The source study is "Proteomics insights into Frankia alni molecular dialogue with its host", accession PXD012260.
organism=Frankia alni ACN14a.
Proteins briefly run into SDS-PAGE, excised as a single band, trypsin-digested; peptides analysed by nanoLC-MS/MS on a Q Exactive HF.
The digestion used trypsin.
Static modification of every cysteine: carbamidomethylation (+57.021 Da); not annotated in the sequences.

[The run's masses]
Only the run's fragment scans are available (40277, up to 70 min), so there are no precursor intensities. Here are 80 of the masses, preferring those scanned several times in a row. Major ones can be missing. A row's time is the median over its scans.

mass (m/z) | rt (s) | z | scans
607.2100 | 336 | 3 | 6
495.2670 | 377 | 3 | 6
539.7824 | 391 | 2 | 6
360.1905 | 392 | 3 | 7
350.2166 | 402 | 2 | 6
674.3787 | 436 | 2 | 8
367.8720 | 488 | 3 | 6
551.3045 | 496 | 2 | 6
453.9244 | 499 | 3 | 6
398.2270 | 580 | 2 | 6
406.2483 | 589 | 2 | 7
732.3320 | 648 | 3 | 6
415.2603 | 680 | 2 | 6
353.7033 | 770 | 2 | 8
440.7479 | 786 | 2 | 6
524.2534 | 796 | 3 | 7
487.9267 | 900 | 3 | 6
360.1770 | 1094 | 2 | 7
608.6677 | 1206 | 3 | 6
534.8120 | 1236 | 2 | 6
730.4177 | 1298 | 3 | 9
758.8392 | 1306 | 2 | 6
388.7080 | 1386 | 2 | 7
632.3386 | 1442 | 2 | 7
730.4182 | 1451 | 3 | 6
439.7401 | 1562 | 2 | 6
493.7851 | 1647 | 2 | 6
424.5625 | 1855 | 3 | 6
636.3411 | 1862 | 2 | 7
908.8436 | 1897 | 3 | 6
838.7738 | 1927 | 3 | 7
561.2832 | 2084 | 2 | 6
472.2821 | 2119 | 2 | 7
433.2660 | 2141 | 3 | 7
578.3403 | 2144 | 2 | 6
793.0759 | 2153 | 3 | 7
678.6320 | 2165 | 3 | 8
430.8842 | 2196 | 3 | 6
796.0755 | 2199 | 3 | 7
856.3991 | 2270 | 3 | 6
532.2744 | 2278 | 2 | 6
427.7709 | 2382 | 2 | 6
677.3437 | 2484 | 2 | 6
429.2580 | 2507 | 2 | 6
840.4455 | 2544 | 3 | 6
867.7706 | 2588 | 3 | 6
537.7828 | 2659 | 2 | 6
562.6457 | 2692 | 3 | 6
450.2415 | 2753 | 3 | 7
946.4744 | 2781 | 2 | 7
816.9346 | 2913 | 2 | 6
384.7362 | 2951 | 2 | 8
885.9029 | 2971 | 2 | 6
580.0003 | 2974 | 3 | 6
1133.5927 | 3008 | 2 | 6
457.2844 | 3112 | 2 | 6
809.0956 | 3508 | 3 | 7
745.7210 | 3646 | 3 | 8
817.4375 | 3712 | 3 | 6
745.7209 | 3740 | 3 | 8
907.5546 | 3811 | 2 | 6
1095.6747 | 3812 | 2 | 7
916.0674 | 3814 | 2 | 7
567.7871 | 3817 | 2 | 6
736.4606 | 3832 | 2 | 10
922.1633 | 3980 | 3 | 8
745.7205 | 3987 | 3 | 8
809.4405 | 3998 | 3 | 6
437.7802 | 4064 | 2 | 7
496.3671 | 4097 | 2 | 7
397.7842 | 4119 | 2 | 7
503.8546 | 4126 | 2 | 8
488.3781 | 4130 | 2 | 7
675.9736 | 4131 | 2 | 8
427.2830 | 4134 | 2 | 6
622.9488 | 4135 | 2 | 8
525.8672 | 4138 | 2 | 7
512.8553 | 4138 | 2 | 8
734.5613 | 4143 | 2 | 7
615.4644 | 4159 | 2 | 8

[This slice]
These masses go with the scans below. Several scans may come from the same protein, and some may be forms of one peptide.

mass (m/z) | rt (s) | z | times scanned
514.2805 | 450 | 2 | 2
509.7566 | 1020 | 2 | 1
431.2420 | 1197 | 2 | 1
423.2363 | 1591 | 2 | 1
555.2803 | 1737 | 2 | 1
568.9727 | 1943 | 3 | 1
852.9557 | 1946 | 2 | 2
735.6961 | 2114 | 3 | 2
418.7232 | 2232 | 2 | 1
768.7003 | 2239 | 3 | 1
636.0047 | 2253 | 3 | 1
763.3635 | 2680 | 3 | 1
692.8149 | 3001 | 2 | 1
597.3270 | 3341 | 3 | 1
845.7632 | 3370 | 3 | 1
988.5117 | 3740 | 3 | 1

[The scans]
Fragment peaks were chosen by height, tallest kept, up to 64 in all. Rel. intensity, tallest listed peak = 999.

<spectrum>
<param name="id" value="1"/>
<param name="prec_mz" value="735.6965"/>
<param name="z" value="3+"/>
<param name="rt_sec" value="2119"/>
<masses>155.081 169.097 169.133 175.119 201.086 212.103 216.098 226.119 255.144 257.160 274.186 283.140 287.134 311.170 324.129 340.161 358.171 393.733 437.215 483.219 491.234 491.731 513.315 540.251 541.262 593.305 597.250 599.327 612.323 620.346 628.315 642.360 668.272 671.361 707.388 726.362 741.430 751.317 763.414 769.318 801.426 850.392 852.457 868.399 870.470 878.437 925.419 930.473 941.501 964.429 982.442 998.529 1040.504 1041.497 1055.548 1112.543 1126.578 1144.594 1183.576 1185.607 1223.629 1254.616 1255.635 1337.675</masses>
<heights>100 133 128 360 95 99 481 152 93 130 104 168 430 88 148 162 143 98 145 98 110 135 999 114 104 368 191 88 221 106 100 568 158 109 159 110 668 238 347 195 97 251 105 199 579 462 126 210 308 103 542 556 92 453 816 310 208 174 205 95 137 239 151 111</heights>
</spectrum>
Candidate sequences:
#1 AHDLCATVGGPAGGAEVEPAAVR	0.99
Fragment annotation: GP internal at 155.08; PA internal at 169.10; y1+ at 175.12; AE internal at 201.09; GGP internal at 212.10; GPA internal at 226.12; y5++ at 257.16; y2+ at 274.19; GGPA internal at 283.14; VGGP internal at 311.17; b3+ at 324.13; b4+ at 437.22; PAGGAE internal at 483.22; b10++ at 491.73; y5+ at 513.32; b11++ at 540.25; b5+ at 597.25; y13++ at 612.32; y6+ at 642.36; b6+ at 668.27; y7+ at 741.43; b7-H2O+ at 751.32; b7+ at 769.32; b8-H2O+ at 850.39; y8-H2O+ at 852.46; b8+ at 868.40; y8+ at 870.47; b9+ at 925.42; y9+ at 941.50; b10-H2O+ at 964.43; b10+ at 982.44; y10+ at 998.53; y11+ at 1055.55; y12+ at 1126.58; y13+ at 1223.63; y15+ at 1337.68
Probably mixed in: SQAAAYNGLPTYGR [z=2] - b2+ at 216.10; b3+ at 287.13; b4+ at 358.17; y5+ at 593.31; y7+ at 763.41

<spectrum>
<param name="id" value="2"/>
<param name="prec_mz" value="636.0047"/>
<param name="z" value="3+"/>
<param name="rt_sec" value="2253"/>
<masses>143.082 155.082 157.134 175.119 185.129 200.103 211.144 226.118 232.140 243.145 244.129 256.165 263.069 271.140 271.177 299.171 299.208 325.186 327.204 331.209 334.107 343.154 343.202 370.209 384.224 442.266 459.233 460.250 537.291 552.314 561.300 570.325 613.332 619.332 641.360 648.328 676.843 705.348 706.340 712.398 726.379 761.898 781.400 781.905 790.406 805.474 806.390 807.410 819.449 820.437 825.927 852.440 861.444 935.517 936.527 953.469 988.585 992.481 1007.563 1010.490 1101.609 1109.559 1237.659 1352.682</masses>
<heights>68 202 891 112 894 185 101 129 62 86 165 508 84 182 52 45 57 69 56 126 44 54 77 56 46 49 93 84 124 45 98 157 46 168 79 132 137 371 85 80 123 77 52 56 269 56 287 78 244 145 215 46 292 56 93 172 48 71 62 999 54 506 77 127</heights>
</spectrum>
Candidate sequences:
#1 ALAAGAVDKVGFTGSTEVGR	0.99
Fragment annotation: AA internal at 143.08; a2+ at 157.13; y1+ at 175.12; b2+ at 185.13; AAG internal at 200.10; y2+ at 232.14; DK internal at 244.13; b3+ at 256.17; AAGA internal at 271.14; AGAV internal at 299.17; a4+ at 299.21; b4+ at 327.20; y3+ at 331.21; b5+ at 384.22; VDKV internal at 442.27; y4+ at 460.25; y5+ at 561.30; y12++ at 619.33; y6+ at 648.33; y13++ at 676.84; y7+ at 705.35; y14++ at 726.38; y15++ at 761.90; y16-H2O++ at 781.40; y16-H2O++ isotope at 781.91; y16++ at 790.41; y17++ at 825.93; y18-H2O++ at 852.44; y18++ at 861.44; y9+ at 953.47; y10-H2O+ at 992.48; y10+ at 1010.49; y11+ at 1109.56; y12+ at 1237.66; y13+ at 1352.68

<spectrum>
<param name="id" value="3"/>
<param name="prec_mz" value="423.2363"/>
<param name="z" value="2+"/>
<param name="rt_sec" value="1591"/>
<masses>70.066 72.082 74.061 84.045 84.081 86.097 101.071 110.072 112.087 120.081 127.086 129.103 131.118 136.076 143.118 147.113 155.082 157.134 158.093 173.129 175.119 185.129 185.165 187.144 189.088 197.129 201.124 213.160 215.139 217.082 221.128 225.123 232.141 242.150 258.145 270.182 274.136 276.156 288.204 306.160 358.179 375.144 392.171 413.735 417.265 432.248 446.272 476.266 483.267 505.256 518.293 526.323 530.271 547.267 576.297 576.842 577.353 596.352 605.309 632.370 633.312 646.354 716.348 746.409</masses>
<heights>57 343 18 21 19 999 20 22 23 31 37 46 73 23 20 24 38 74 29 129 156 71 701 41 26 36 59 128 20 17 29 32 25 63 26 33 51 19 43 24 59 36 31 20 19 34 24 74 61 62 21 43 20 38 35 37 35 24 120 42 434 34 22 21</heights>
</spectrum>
Candidate sequences:
#1 VIGALCGR	0.99
Fragment annotation: V immonium at 72.08; L/I immonium at 86.10; R-NH3 immonium at 112.09; AL-CO internal at 157.13; y1-NH3+ at 158.09; y1+ at 175.12; AL internal at 185.13; a2+ at 185.17; b2+ at 213.16; y2+ at 232.14; IGA internal at 242.15; b3+ at 270.18; y3-NH3+ at 375.14; y3+ at 392.17; y4+ at 505.26; y5+ at 576.30; y6+ at 633.31

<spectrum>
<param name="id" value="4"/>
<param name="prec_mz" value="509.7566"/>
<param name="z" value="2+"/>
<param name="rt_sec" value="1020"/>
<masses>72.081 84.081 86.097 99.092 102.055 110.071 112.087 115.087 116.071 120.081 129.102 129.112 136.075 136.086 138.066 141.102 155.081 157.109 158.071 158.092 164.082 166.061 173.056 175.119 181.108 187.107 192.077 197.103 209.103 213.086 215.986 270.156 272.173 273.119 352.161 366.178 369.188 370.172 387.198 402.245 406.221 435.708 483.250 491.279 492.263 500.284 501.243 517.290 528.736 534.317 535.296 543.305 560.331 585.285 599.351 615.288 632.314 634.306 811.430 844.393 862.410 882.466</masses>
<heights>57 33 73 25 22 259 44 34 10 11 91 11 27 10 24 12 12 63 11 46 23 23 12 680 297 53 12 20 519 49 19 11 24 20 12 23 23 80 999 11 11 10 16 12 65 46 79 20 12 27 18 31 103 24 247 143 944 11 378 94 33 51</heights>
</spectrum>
Candidate sequences:
#1 RGFVGDPDR	0.99
Fragment annotation: V immonium at 72.08; R-NH3 immonium at 112.09; F immonium at 120.08; a1+ at 129.11; y1-H2O+ at 157.11; y1-NH3+ at 158.09; GD internal at 173.06; y1+ at 175.12; b2-NH3+ at 197.10; DP internal at 213.09; y2-NH3+ at 273.12; y3-H2O+ at 369.19; y3-NH3+ at 370.17; y3+ at 387.20; prec-NH3++ at 501.24; b5+ at 517.29; b6-NH3+ at 615.29; b6+ at 632.31; b8+ at 844.39; y8+ at 862.41
Probably mixed in: HAPDVPVER [z=2] - b2+ at 209.10; y4+ at 500.28; y5+ at 599.35; y7+ at 811.43; y8+ at 882.47

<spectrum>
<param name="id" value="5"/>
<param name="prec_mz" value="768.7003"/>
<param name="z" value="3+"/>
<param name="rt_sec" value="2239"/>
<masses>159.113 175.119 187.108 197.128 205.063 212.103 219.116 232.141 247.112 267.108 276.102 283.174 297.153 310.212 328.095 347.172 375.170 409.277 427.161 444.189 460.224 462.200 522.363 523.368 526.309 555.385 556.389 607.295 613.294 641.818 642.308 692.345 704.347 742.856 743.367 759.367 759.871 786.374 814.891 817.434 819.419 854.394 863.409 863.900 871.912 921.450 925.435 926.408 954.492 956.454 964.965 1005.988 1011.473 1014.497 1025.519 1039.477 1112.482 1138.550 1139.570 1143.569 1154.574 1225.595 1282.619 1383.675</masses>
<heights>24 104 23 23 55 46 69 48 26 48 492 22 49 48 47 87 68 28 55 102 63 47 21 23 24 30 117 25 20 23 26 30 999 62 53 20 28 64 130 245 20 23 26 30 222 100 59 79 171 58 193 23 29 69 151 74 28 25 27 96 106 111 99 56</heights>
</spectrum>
Candidate sequences:
#1 AGM(ox)VSVNGSTTGAEAHLPFGGNGR picked at isotope +1	0.99
Fragment annotation: VS-CO internal at 159.11; y1+ at 175.12; VS internal at 187.11; GM(ox) internal at 205.06; b3-CH4SO+ at 212.10; M(ox)V-CO internal at 219.12; y2+ at 232.14; M(ox)V internal at 247.11; b3+ at 276.10; a4+ at 347.17; b4+ at 375.17; b5-H2O+ at 444.19; y5+ at 460.22; b5+ at 462.20; y6+ at 607.30; y13++ at 641.82; y14++ at 692.35; y7+ at 704.35; y15++ at 742.86; y16++ at 786.37; y17++ at 814.89; y8+ at 817.43; y18-NH3++ at 863.41; y18++ at 871.91; y19++ at 921.45; y9+ at 954.49; y20-NH3++ at 956.45; y20++ at 964.97; y21-NH3++ at 1005.99; y21++ at 1014.50; y10+ at 1025.52; y11+ at 1154.57; y12+ at 1225.60; y13+ at 1282.62; y14+ at 1383.68

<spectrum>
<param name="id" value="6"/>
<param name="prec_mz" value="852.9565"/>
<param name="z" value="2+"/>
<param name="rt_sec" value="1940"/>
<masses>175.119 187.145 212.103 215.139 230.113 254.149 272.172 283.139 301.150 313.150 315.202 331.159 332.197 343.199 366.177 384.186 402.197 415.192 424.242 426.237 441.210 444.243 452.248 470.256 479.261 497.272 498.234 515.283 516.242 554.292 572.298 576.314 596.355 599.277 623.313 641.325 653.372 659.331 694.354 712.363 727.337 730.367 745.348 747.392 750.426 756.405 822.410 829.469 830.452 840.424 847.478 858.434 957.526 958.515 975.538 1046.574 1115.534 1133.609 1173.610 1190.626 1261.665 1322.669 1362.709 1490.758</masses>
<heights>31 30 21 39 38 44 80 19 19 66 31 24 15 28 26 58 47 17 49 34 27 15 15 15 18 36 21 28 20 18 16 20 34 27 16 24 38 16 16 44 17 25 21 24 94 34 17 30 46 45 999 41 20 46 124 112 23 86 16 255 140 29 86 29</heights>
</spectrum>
Candidate sequences:
#1 ITGATAGSAQPPGPGGLPR	0.99
Fragment annotation: y1+ at 175.12; a2+ at 187.15; GPG internal at 212.10; b2+ at 215.14; TGA internal at 230.11; b3-H2O+ at 254.15; y2+ at 272.17; GATA internal at 301.15; a4+ at 315.20; TGAT internal at 331.16; b4+ at 343.20; PGPGG internal at 366.18; SAQP internal at 384.19; y9++ at 424.24; b5-H2O+ at 426.24; b5+ at 444.24; PGPGGL internal at 479.26; b6-H2O+ at 497.27; b6+ at 515.28; b7-H2O+ at 554.29; b7+ at 572.30; y6+ at 596.36; b8-H2O+ at 641.33; y7+ at 653.37; b8+ at 659.33; b9-H2O+ at 712.36; b9+ at 730.37; y8+ at 750.43; y9-NH3+ at 830.45; b10-H2O+ at 840.42; y9+ at 847.48; b10+ at 858.43; y10-NH3+ at 958.52; y10+ at 975.54; y11+ at 1046.57; y12+ at 1133.61; y13-NH3+ at 1173.61; y13+ at 1190.63; y14+ at 1261.67; y15+ at 1362.71; y17+ at 1490.76

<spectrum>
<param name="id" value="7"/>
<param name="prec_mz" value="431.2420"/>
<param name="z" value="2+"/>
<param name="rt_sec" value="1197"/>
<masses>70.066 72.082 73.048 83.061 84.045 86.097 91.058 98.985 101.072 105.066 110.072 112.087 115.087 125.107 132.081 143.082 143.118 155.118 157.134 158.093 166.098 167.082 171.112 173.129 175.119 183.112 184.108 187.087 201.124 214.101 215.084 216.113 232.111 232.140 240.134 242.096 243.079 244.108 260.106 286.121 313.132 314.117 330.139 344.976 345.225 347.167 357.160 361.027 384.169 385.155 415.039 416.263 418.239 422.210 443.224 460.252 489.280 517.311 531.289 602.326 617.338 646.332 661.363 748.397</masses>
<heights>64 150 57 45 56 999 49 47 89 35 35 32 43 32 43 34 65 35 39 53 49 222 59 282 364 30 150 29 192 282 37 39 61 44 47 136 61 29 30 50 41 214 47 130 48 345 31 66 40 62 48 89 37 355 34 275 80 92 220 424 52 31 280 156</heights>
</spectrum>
Candidate sequences:
#1 LSGSTALGR	0.99
Fragment annotation: L/I immonium at 86.10; R-NH3 immonium at 112.09; y1-NH3+ at 158.09; a2+ at 173.13; y1+ at 175.12; b2-H2O+ at 183.11; b2+ at 201.12; y2+ at 232.14; b3-H2O+ at 240.13; y3+ at 345.23; y4+ at 416.26; y5+ at 517.31; y7+ at 661.36; y8+ at 748.40
Probably mixed in: QMAAIGDR [z=2] - b2+ at 260.11; y3+ at 347.17; y4+ at 460.25; y5+ at 531.29; y6+ at 602.33

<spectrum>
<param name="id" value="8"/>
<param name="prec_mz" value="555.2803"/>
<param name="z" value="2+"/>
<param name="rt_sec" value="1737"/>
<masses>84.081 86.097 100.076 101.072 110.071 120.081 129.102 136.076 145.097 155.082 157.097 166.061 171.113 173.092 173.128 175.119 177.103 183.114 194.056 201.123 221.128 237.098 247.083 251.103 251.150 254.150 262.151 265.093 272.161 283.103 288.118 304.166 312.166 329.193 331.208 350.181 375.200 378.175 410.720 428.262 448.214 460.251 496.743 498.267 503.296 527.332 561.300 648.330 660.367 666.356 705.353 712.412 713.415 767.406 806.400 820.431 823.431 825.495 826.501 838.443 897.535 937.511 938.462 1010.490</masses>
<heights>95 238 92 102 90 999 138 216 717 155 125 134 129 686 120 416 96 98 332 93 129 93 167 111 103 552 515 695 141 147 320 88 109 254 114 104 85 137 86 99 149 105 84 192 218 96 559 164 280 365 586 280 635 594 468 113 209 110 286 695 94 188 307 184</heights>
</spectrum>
Relative to scan 2, the neutral mass is about 796.45 Da lighter. Shared peaks include that scan's y1+, y3+, y4+, y5+, y6+, y7+ and y10+.
Candidate sequences:
#1 VGFTGSTEVGR	0.99
Fragment annotation: F immonium at 120.08; a2+ at 129.10; b2+ at 157.10; y1+ at 175.12; b3+ at 304.17; y3+ at 331.21; y4+ at 460.25; y10-H2O++ at 496.74; y5+ at 561.30; y6+ at 648.33; y7+ at 705.35; y8+ at 806.40; y10+ at 1010.49
Probably mixed in: ATVATYTINR [z=2] - b2+ at 173.09; b3+ at 272.16; y4+ at 503.30; y5+ at 666.36; y6+ at 767.41; y7+ at 838.44; y8+ at 937.51

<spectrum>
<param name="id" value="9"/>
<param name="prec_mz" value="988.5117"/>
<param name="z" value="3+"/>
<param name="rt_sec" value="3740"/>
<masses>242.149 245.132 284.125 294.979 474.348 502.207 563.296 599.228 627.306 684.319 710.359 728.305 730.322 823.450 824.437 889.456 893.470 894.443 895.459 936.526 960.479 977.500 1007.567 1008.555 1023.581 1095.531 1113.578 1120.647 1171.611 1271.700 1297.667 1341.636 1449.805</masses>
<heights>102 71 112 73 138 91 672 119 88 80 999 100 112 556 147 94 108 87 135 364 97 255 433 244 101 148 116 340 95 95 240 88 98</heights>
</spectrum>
Candidate sequences:
#1 GEDDLSLPDAMIVGTSQILALLFPGFSR picked at isotope +1	0.65
#2 GEDDLSLPDAMIVGTSQ(deam)ILALLFPGFSR	0.25
Either deamidation, or the instrument picked a heavier isotope.
Fragment annotation (best match): QI internal at 242.15; MI internal at 245.13; PDA internal at 284.13; y5+ at 563.30; b6-H2O+ at 599.23; y6+ at 710.36; b7+ at 730.32; y7+ at 823.45; y8+ at 936.53; y9+ at 1007.57; y10+ at 1120.65

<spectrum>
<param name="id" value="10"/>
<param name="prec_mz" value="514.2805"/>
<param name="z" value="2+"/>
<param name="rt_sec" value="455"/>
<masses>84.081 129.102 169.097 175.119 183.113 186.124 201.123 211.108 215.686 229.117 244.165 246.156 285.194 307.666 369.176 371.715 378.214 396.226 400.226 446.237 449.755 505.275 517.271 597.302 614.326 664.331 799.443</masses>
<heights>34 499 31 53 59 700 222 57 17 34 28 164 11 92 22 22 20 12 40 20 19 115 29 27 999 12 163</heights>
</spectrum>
Candidate sequences:
#1 EVGKPAAEAR	0.99
Fragment annotation: K-NH3 immonium at 84.08; PA internal at 169.10; y1+ at 175.12; GK internal at 186.12; a2+ at 201.12; b2-H2O+ at 211.11; b2+ at 229.12; y2+ at 246.16; VGK internal at 285.19; y6++ at 307.67; PAAE internal at 369.18; y7++ at 371.72; b4-H2O+ at 396.23; y8++ at 400.23; y4+ at 446.24; y9++ at 449.76; prec-H2O++ at 505.28; y5+ at 517.27; y6-NH3+ at 597.30; y6+ at 614.33; y8+ at 799.44

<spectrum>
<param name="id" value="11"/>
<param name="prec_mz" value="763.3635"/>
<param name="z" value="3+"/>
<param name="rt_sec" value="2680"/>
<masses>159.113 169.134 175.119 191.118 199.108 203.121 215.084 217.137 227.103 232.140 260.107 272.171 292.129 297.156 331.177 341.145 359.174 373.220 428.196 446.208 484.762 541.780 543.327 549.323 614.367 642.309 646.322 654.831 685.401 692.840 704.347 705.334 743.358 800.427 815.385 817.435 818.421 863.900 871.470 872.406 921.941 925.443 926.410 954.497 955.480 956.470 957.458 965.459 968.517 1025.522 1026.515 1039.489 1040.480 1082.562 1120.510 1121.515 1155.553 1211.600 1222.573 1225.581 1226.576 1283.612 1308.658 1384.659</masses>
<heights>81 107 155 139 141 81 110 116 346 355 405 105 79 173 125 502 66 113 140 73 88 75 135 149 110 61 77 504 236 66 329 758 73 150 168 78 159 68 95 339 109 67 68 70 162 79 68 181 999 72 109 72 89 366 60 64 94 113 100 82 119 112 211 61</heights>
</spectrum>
Candidate sequences:
#1 AGMVSVNGSTTGAEAHLPFGGN(deam)GR	0.98
Fragment annotation: y1+ at 175.12; y2+ at 232.14; b3+ at 260.11; a4+ at 331.18; b4+ at 359.17; b5-H2O+ at 428.20; b5+ at 446.21; y13++ at 642.31; y14++ at 692.84; y7+ at 705.33; y15++ at 743.36; y17++ at 815.39; y8+ at 818.42; y18-NH3++ at 863.90; y18++ at 872.41; y19++ at 921.94; y9+ at 955.48; y20++ at 965.46; y10+ at 1026.52; y11+ at 1155.55; y12+ at 1226.58; y13+ at 1283.61; y14+ at 1384.66

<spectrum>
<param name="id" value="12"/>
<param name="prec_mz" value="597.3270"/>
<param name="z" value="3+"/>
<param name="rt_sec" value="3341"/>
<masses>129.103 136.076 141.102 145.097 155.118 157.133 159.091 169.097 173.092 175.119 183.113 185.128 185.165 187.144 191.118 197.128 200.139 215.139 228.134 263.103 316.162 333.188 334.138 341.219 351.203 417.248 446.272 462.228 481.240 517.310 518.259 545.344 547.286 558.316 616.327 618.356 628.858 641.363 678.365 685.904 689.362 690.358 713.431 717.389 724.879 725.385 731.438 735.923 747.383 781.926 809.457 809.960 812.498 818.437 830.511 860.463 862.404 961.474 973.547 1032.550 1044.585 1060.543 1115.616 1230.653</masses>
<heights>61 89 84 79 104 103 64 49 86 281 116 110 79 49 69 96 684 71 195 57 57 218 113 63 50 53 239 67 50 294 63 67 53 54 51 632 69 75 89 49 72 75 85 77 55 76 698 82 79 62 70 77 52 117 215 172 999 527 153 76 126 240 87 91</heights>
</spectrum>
Candidate sequences:
#1 NILAFDAALEWKIER picked at isotope +1	0.99
Fragment annotation: W immonium at 159.09; y1+ at 175.12; a2+ at 200.14; b2+ at 228.13; AFD internal at 334.14; b3+ at 341.22; y3+ at 417.25; y4+ at 545.34; y9++ at 558.32; y11++ at 689.36; y12++ at 724.88; y12++ isotope at 725.39; y6+ at 860.46; y7+ at 973.55; y8+ at 1044.59; y9+ at 1115.62; y10+ at 1230.65

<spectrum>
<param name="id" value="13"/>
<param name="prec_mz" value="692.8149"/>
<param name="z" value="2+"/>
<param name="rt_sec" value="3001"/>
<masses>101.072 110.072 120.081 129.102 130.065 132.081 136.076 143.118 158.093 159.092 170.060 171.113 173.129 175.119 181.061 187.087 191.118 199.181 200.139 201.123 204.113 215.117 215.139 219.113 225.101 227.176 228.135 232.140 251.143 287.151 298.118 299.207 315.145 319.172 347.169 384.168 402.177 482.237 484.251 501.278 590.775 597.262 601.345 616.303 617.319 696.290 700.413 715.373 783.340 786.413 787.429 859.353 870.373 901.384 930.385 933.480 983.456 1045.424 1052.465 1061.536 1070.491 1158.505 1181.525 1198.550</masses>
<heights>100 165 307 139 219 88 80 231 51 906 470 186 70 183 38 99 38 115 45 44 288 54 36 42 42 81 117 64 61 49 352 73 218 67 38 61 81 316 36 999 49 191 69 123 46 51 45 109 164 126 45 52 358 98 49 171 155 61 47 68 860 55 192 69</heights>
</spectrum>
Candidate sequences:
#1 WQSLSWDYSGR	0.99
Fragment annotation: Q immonium at 101.07; Y immonium at 136.08; y1-NH3+ at 158.09; W immonium at 159.09; SL-CO internal at 173.13; y1+ at 175.12; SL internal at 201.12; y2-NH3+ at 215.12; y2+ at 232.14; a2+ at 287.15; b2-NH3+ at 298.12; b2+ at 315.15; y3+ at 319.17; b3-H2O+ at 384.17; b3+ at 402.18; y4+ at 482.24; y10-H2O++ at 590.78; y5+ at 597.26; y6+ at 783.34; y7+ at 870.37; y8+ at 983.46; y9+ at 1070.49; y10-NH3+ at 1181.53; y10+ at 1198.55
Probably mixed in: AVGVDAGGCNIQFAVDPATGR [z=3] - b2+ at 171.11; b3+ at 228.14; y5+ at 501.28; y6+ at 616.30; y7+ at 715.37; y8+ at 786.41; b10+ at 901.38; y9+ at 933.48; y10+ at 1061.54

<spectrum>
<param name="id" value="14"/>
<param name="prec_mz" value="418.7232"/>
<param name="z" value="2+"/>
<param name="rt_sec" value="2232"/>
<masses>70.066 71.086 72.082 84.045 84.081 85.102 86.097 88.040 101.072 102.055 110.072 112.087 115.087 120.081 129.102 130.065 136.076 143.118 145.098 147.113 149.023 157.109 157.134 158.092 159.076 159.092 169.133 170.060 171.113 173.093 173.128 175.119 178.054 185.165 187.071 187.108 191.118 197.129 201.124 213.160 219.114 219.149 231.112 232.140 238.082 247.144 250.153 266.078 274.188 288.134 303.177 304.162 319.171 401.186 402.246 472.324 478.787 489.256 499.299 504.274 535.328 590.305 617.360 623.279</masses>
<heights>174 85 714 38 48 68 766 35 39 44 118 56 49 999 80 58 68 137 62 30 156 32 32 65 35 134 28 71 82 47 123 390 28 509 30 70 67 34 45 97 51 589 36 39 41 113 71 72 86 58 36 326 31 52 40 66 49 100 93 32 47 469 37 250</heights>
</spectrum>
Candidate sequences:
#1 FVTAWGR	0.95
Fragment annotation: V immonium at 72.08; R-NH3 immonium at 112.09; F immonium at 120.08; TA-CO internal at 145.10; y1-H2O+ at 157.11; y1-NH3+ at 158.09; W immonium at 159.09; TA internal at 173.09; VT-CO internal at 173.13; y1+ at 175.12; VT internal at 201.12; a2+ at 219.15; y2+ at 232.14; b2+ at 247.14; y4+ at 489.26; y5+ at 590.31

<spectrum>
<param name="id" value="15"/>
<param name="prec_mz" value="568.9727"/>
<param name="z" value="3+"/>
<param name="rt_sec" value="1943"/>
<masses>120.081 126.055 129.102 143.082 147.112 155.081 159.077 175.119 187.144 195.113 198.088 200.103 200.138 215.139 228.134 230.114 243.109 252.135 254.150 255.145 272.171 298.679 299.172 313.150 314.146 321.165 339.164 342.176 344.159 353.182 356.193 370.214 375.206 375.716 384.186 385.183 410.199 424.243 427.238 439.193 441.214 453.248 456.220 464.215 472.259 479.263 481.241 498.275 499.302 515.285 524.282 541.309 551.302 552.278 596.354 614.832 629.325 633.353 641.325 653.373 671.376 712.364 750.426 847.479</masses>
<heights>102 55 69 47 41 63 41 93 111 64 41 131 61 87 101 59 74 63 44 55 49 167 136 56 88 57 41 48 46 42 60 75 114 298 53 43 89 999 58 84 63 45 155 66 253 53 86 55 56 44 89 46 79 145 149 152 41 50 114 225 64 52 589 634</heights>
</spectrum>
Same neutral mass as scan 6, at another charge and at about the same time. Shared peaks include that scan's b6+, y1+, y2+, y6+, y7+, y8+, y9+ and y9++.
Candidate sequences:
#1 ITGATAGSAQPPGPGGLPR	0.99
Fragment annotation: PG internal at 155.08; TG internal at 159.08; y1+ at 175.12; a2+ at 187.14; PP internal at 195.11; AQ internal at 200.10; b2+ at 215.14; GGL internal at 228.13; TGA internal at 230.11; PPG internal at 252.14; b3-H2O+ at 254.15; y2-NH3+ at 255.15; y2+ at 272.17; y6++ at 298.68; GSAQ internal at 344.16; y8++ at 375.72; SAQP internal at 384.19; y9++ at 424.24; PGPGGL internal at 479.26; y5+ at 499.30; b6+ at 515.29; y6+ at 596.35; b8-H2O+ at 641.33; y7+ at 653.37; b9-H2O+ at 712.36; y8+ at 750.43; y9+ at 847.48

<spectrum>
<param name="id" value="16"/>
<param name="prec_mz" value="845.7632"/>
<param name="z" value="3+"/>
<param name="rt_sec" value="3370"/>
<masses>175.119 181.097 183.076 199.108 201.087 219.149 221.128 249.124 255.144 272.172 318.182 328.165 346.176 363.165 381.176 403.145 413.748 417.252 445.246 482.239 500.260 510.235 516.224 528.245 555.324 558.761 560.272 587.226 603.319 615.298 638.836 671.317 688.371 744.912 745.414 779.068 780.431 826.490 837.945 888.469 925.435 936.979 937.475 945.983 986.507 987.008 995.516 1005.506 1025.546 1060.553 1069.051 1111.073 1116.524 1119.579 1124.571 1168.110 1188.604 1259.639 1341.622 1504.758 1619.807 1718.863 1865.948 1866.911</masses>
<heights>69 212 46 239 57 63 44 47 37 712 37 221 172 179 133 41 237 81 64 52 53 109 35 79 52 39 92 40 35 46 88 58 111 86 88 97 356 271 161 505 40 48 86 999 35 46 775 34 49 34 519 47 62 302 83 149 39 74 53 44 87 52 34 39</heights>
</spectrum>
Candidate sequences:
#1 EAPTFVDTDALVAYTDGLRVEPR	0.99
Fragment annotation: y1+ at 175.12; PT-H2O internal at 181.10; b2-H2O+ at 183.08; PT internal at 199.11; b2+ at 201.09; TF-CO internal at 221.13; TF internal at 249.12; y2-NH3+ at 255.14; y2+ at 272.17; PTF-H2O internal at 328.17; PTF internal at 346.18; b4-H2O+ at 381.18; DTDA internal at 403.15; y7++ at 413.75; PTFV internal at 445.25; b5-H2O+ at 528.25; PTFVD internal at 560.27; y10++ at 603.32; y11++ at 638.84; y12++ at 688.37; y13++ at 744.91; y13++ isotope at 745.41; y21+++ at 779.07; y14++ at 780.43; y7+ at 826.49; y15++ at 837.95; y16++ at 888.47; y17-H2O++ at 936.98; y17-NH3++ at 937.48; y17++ at 945.98; y18-H2O++ at 986.51; y18-NH3++ at 987.01; y18++ at 995.52; y9-NH3+ at 1025.55; y19++ at 1069.05; y20++ at 1119.58; y21++ at 1168.11; y10-NH3+ at 1188.60

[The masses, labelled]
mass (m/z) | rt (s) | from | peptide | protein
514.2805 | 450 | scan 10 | EVGKPAAEAR | aldH
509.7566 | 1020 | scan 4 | RGFVGDPDR | aldH
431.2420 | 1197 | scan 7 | LSGSTALGR | aldH
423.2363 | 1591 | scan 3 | VIGALCGR | aldH
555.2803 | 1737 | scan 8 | VGFTGSTEVGR | aldH
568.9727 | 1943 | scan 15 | ITGATAGSAQPPGPGGLPR | aldH
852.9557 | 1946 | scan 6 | ITGATAGSAQPPGPGGLPR | aldH
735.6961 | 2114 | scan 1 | AHDLCATVGGPAGGAEVEPAAVR | aldH
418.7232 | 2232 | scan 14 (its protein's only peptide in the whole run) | FVTAWGR | uppP1 (rests on one peptide)
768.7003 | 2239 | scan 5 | AGM(ox)VSVNGSTTGAEAHLPFGGNGR picked at isotope +1 | aldH
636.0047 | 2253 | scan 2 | ALAAGAVDKVGFTGSTEVGR | aldH
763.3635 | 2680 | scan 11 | AGMVSVNGSTTGAEAHLPFGGN(deam)GR | aldH
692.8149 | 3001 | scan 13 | WQSLSWDYSGR | aldH
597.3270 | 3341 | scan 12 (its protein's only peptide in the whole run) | NILAFDAALEWKIER picked at isotope +1 | DUF124 domain-containing protein (Q0RHB3) (rests on one peptide)
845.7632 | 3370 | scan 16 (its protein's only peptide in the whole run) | EAPTFVDTDALVAYTDGLRVEPR | DUF124 domain-containing protein (Q0RHB3) (rests on one peptide)
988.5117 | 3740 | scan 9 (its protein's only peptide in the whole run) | GEDDLSLPDAMIVGTSQILALLFPGFSR picked at isotope +1 (uncertain) | uppP1 (rests on one peptide)

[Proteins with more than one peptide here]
- Scans 1, 2, 3, 4, 5, 6, 7, 8, 10, 11, 13 and 15: 10 peptides of aldehyde dehydrogenase (NAD(+)) (aldH, Q0RHH2). These scans cover residues 17-39, 111-120, 237-264, 369-396, 401-409, 480-503 and 522-532 of its 553 residues.
- Scans 9 and 14: 2 peptides of Undecaprenyl-diphosphatase 1 (uppP1, Q0RKT0). These scans cover residues 72-78 and 148-175 of its 278 residues.
- Scans 12 and 16: 2 peptides of DUF124 domain-containing protein (FRAAL4476, Q0RHB3). These scans cover residues 108-122 and 160-182 of its 225 residues.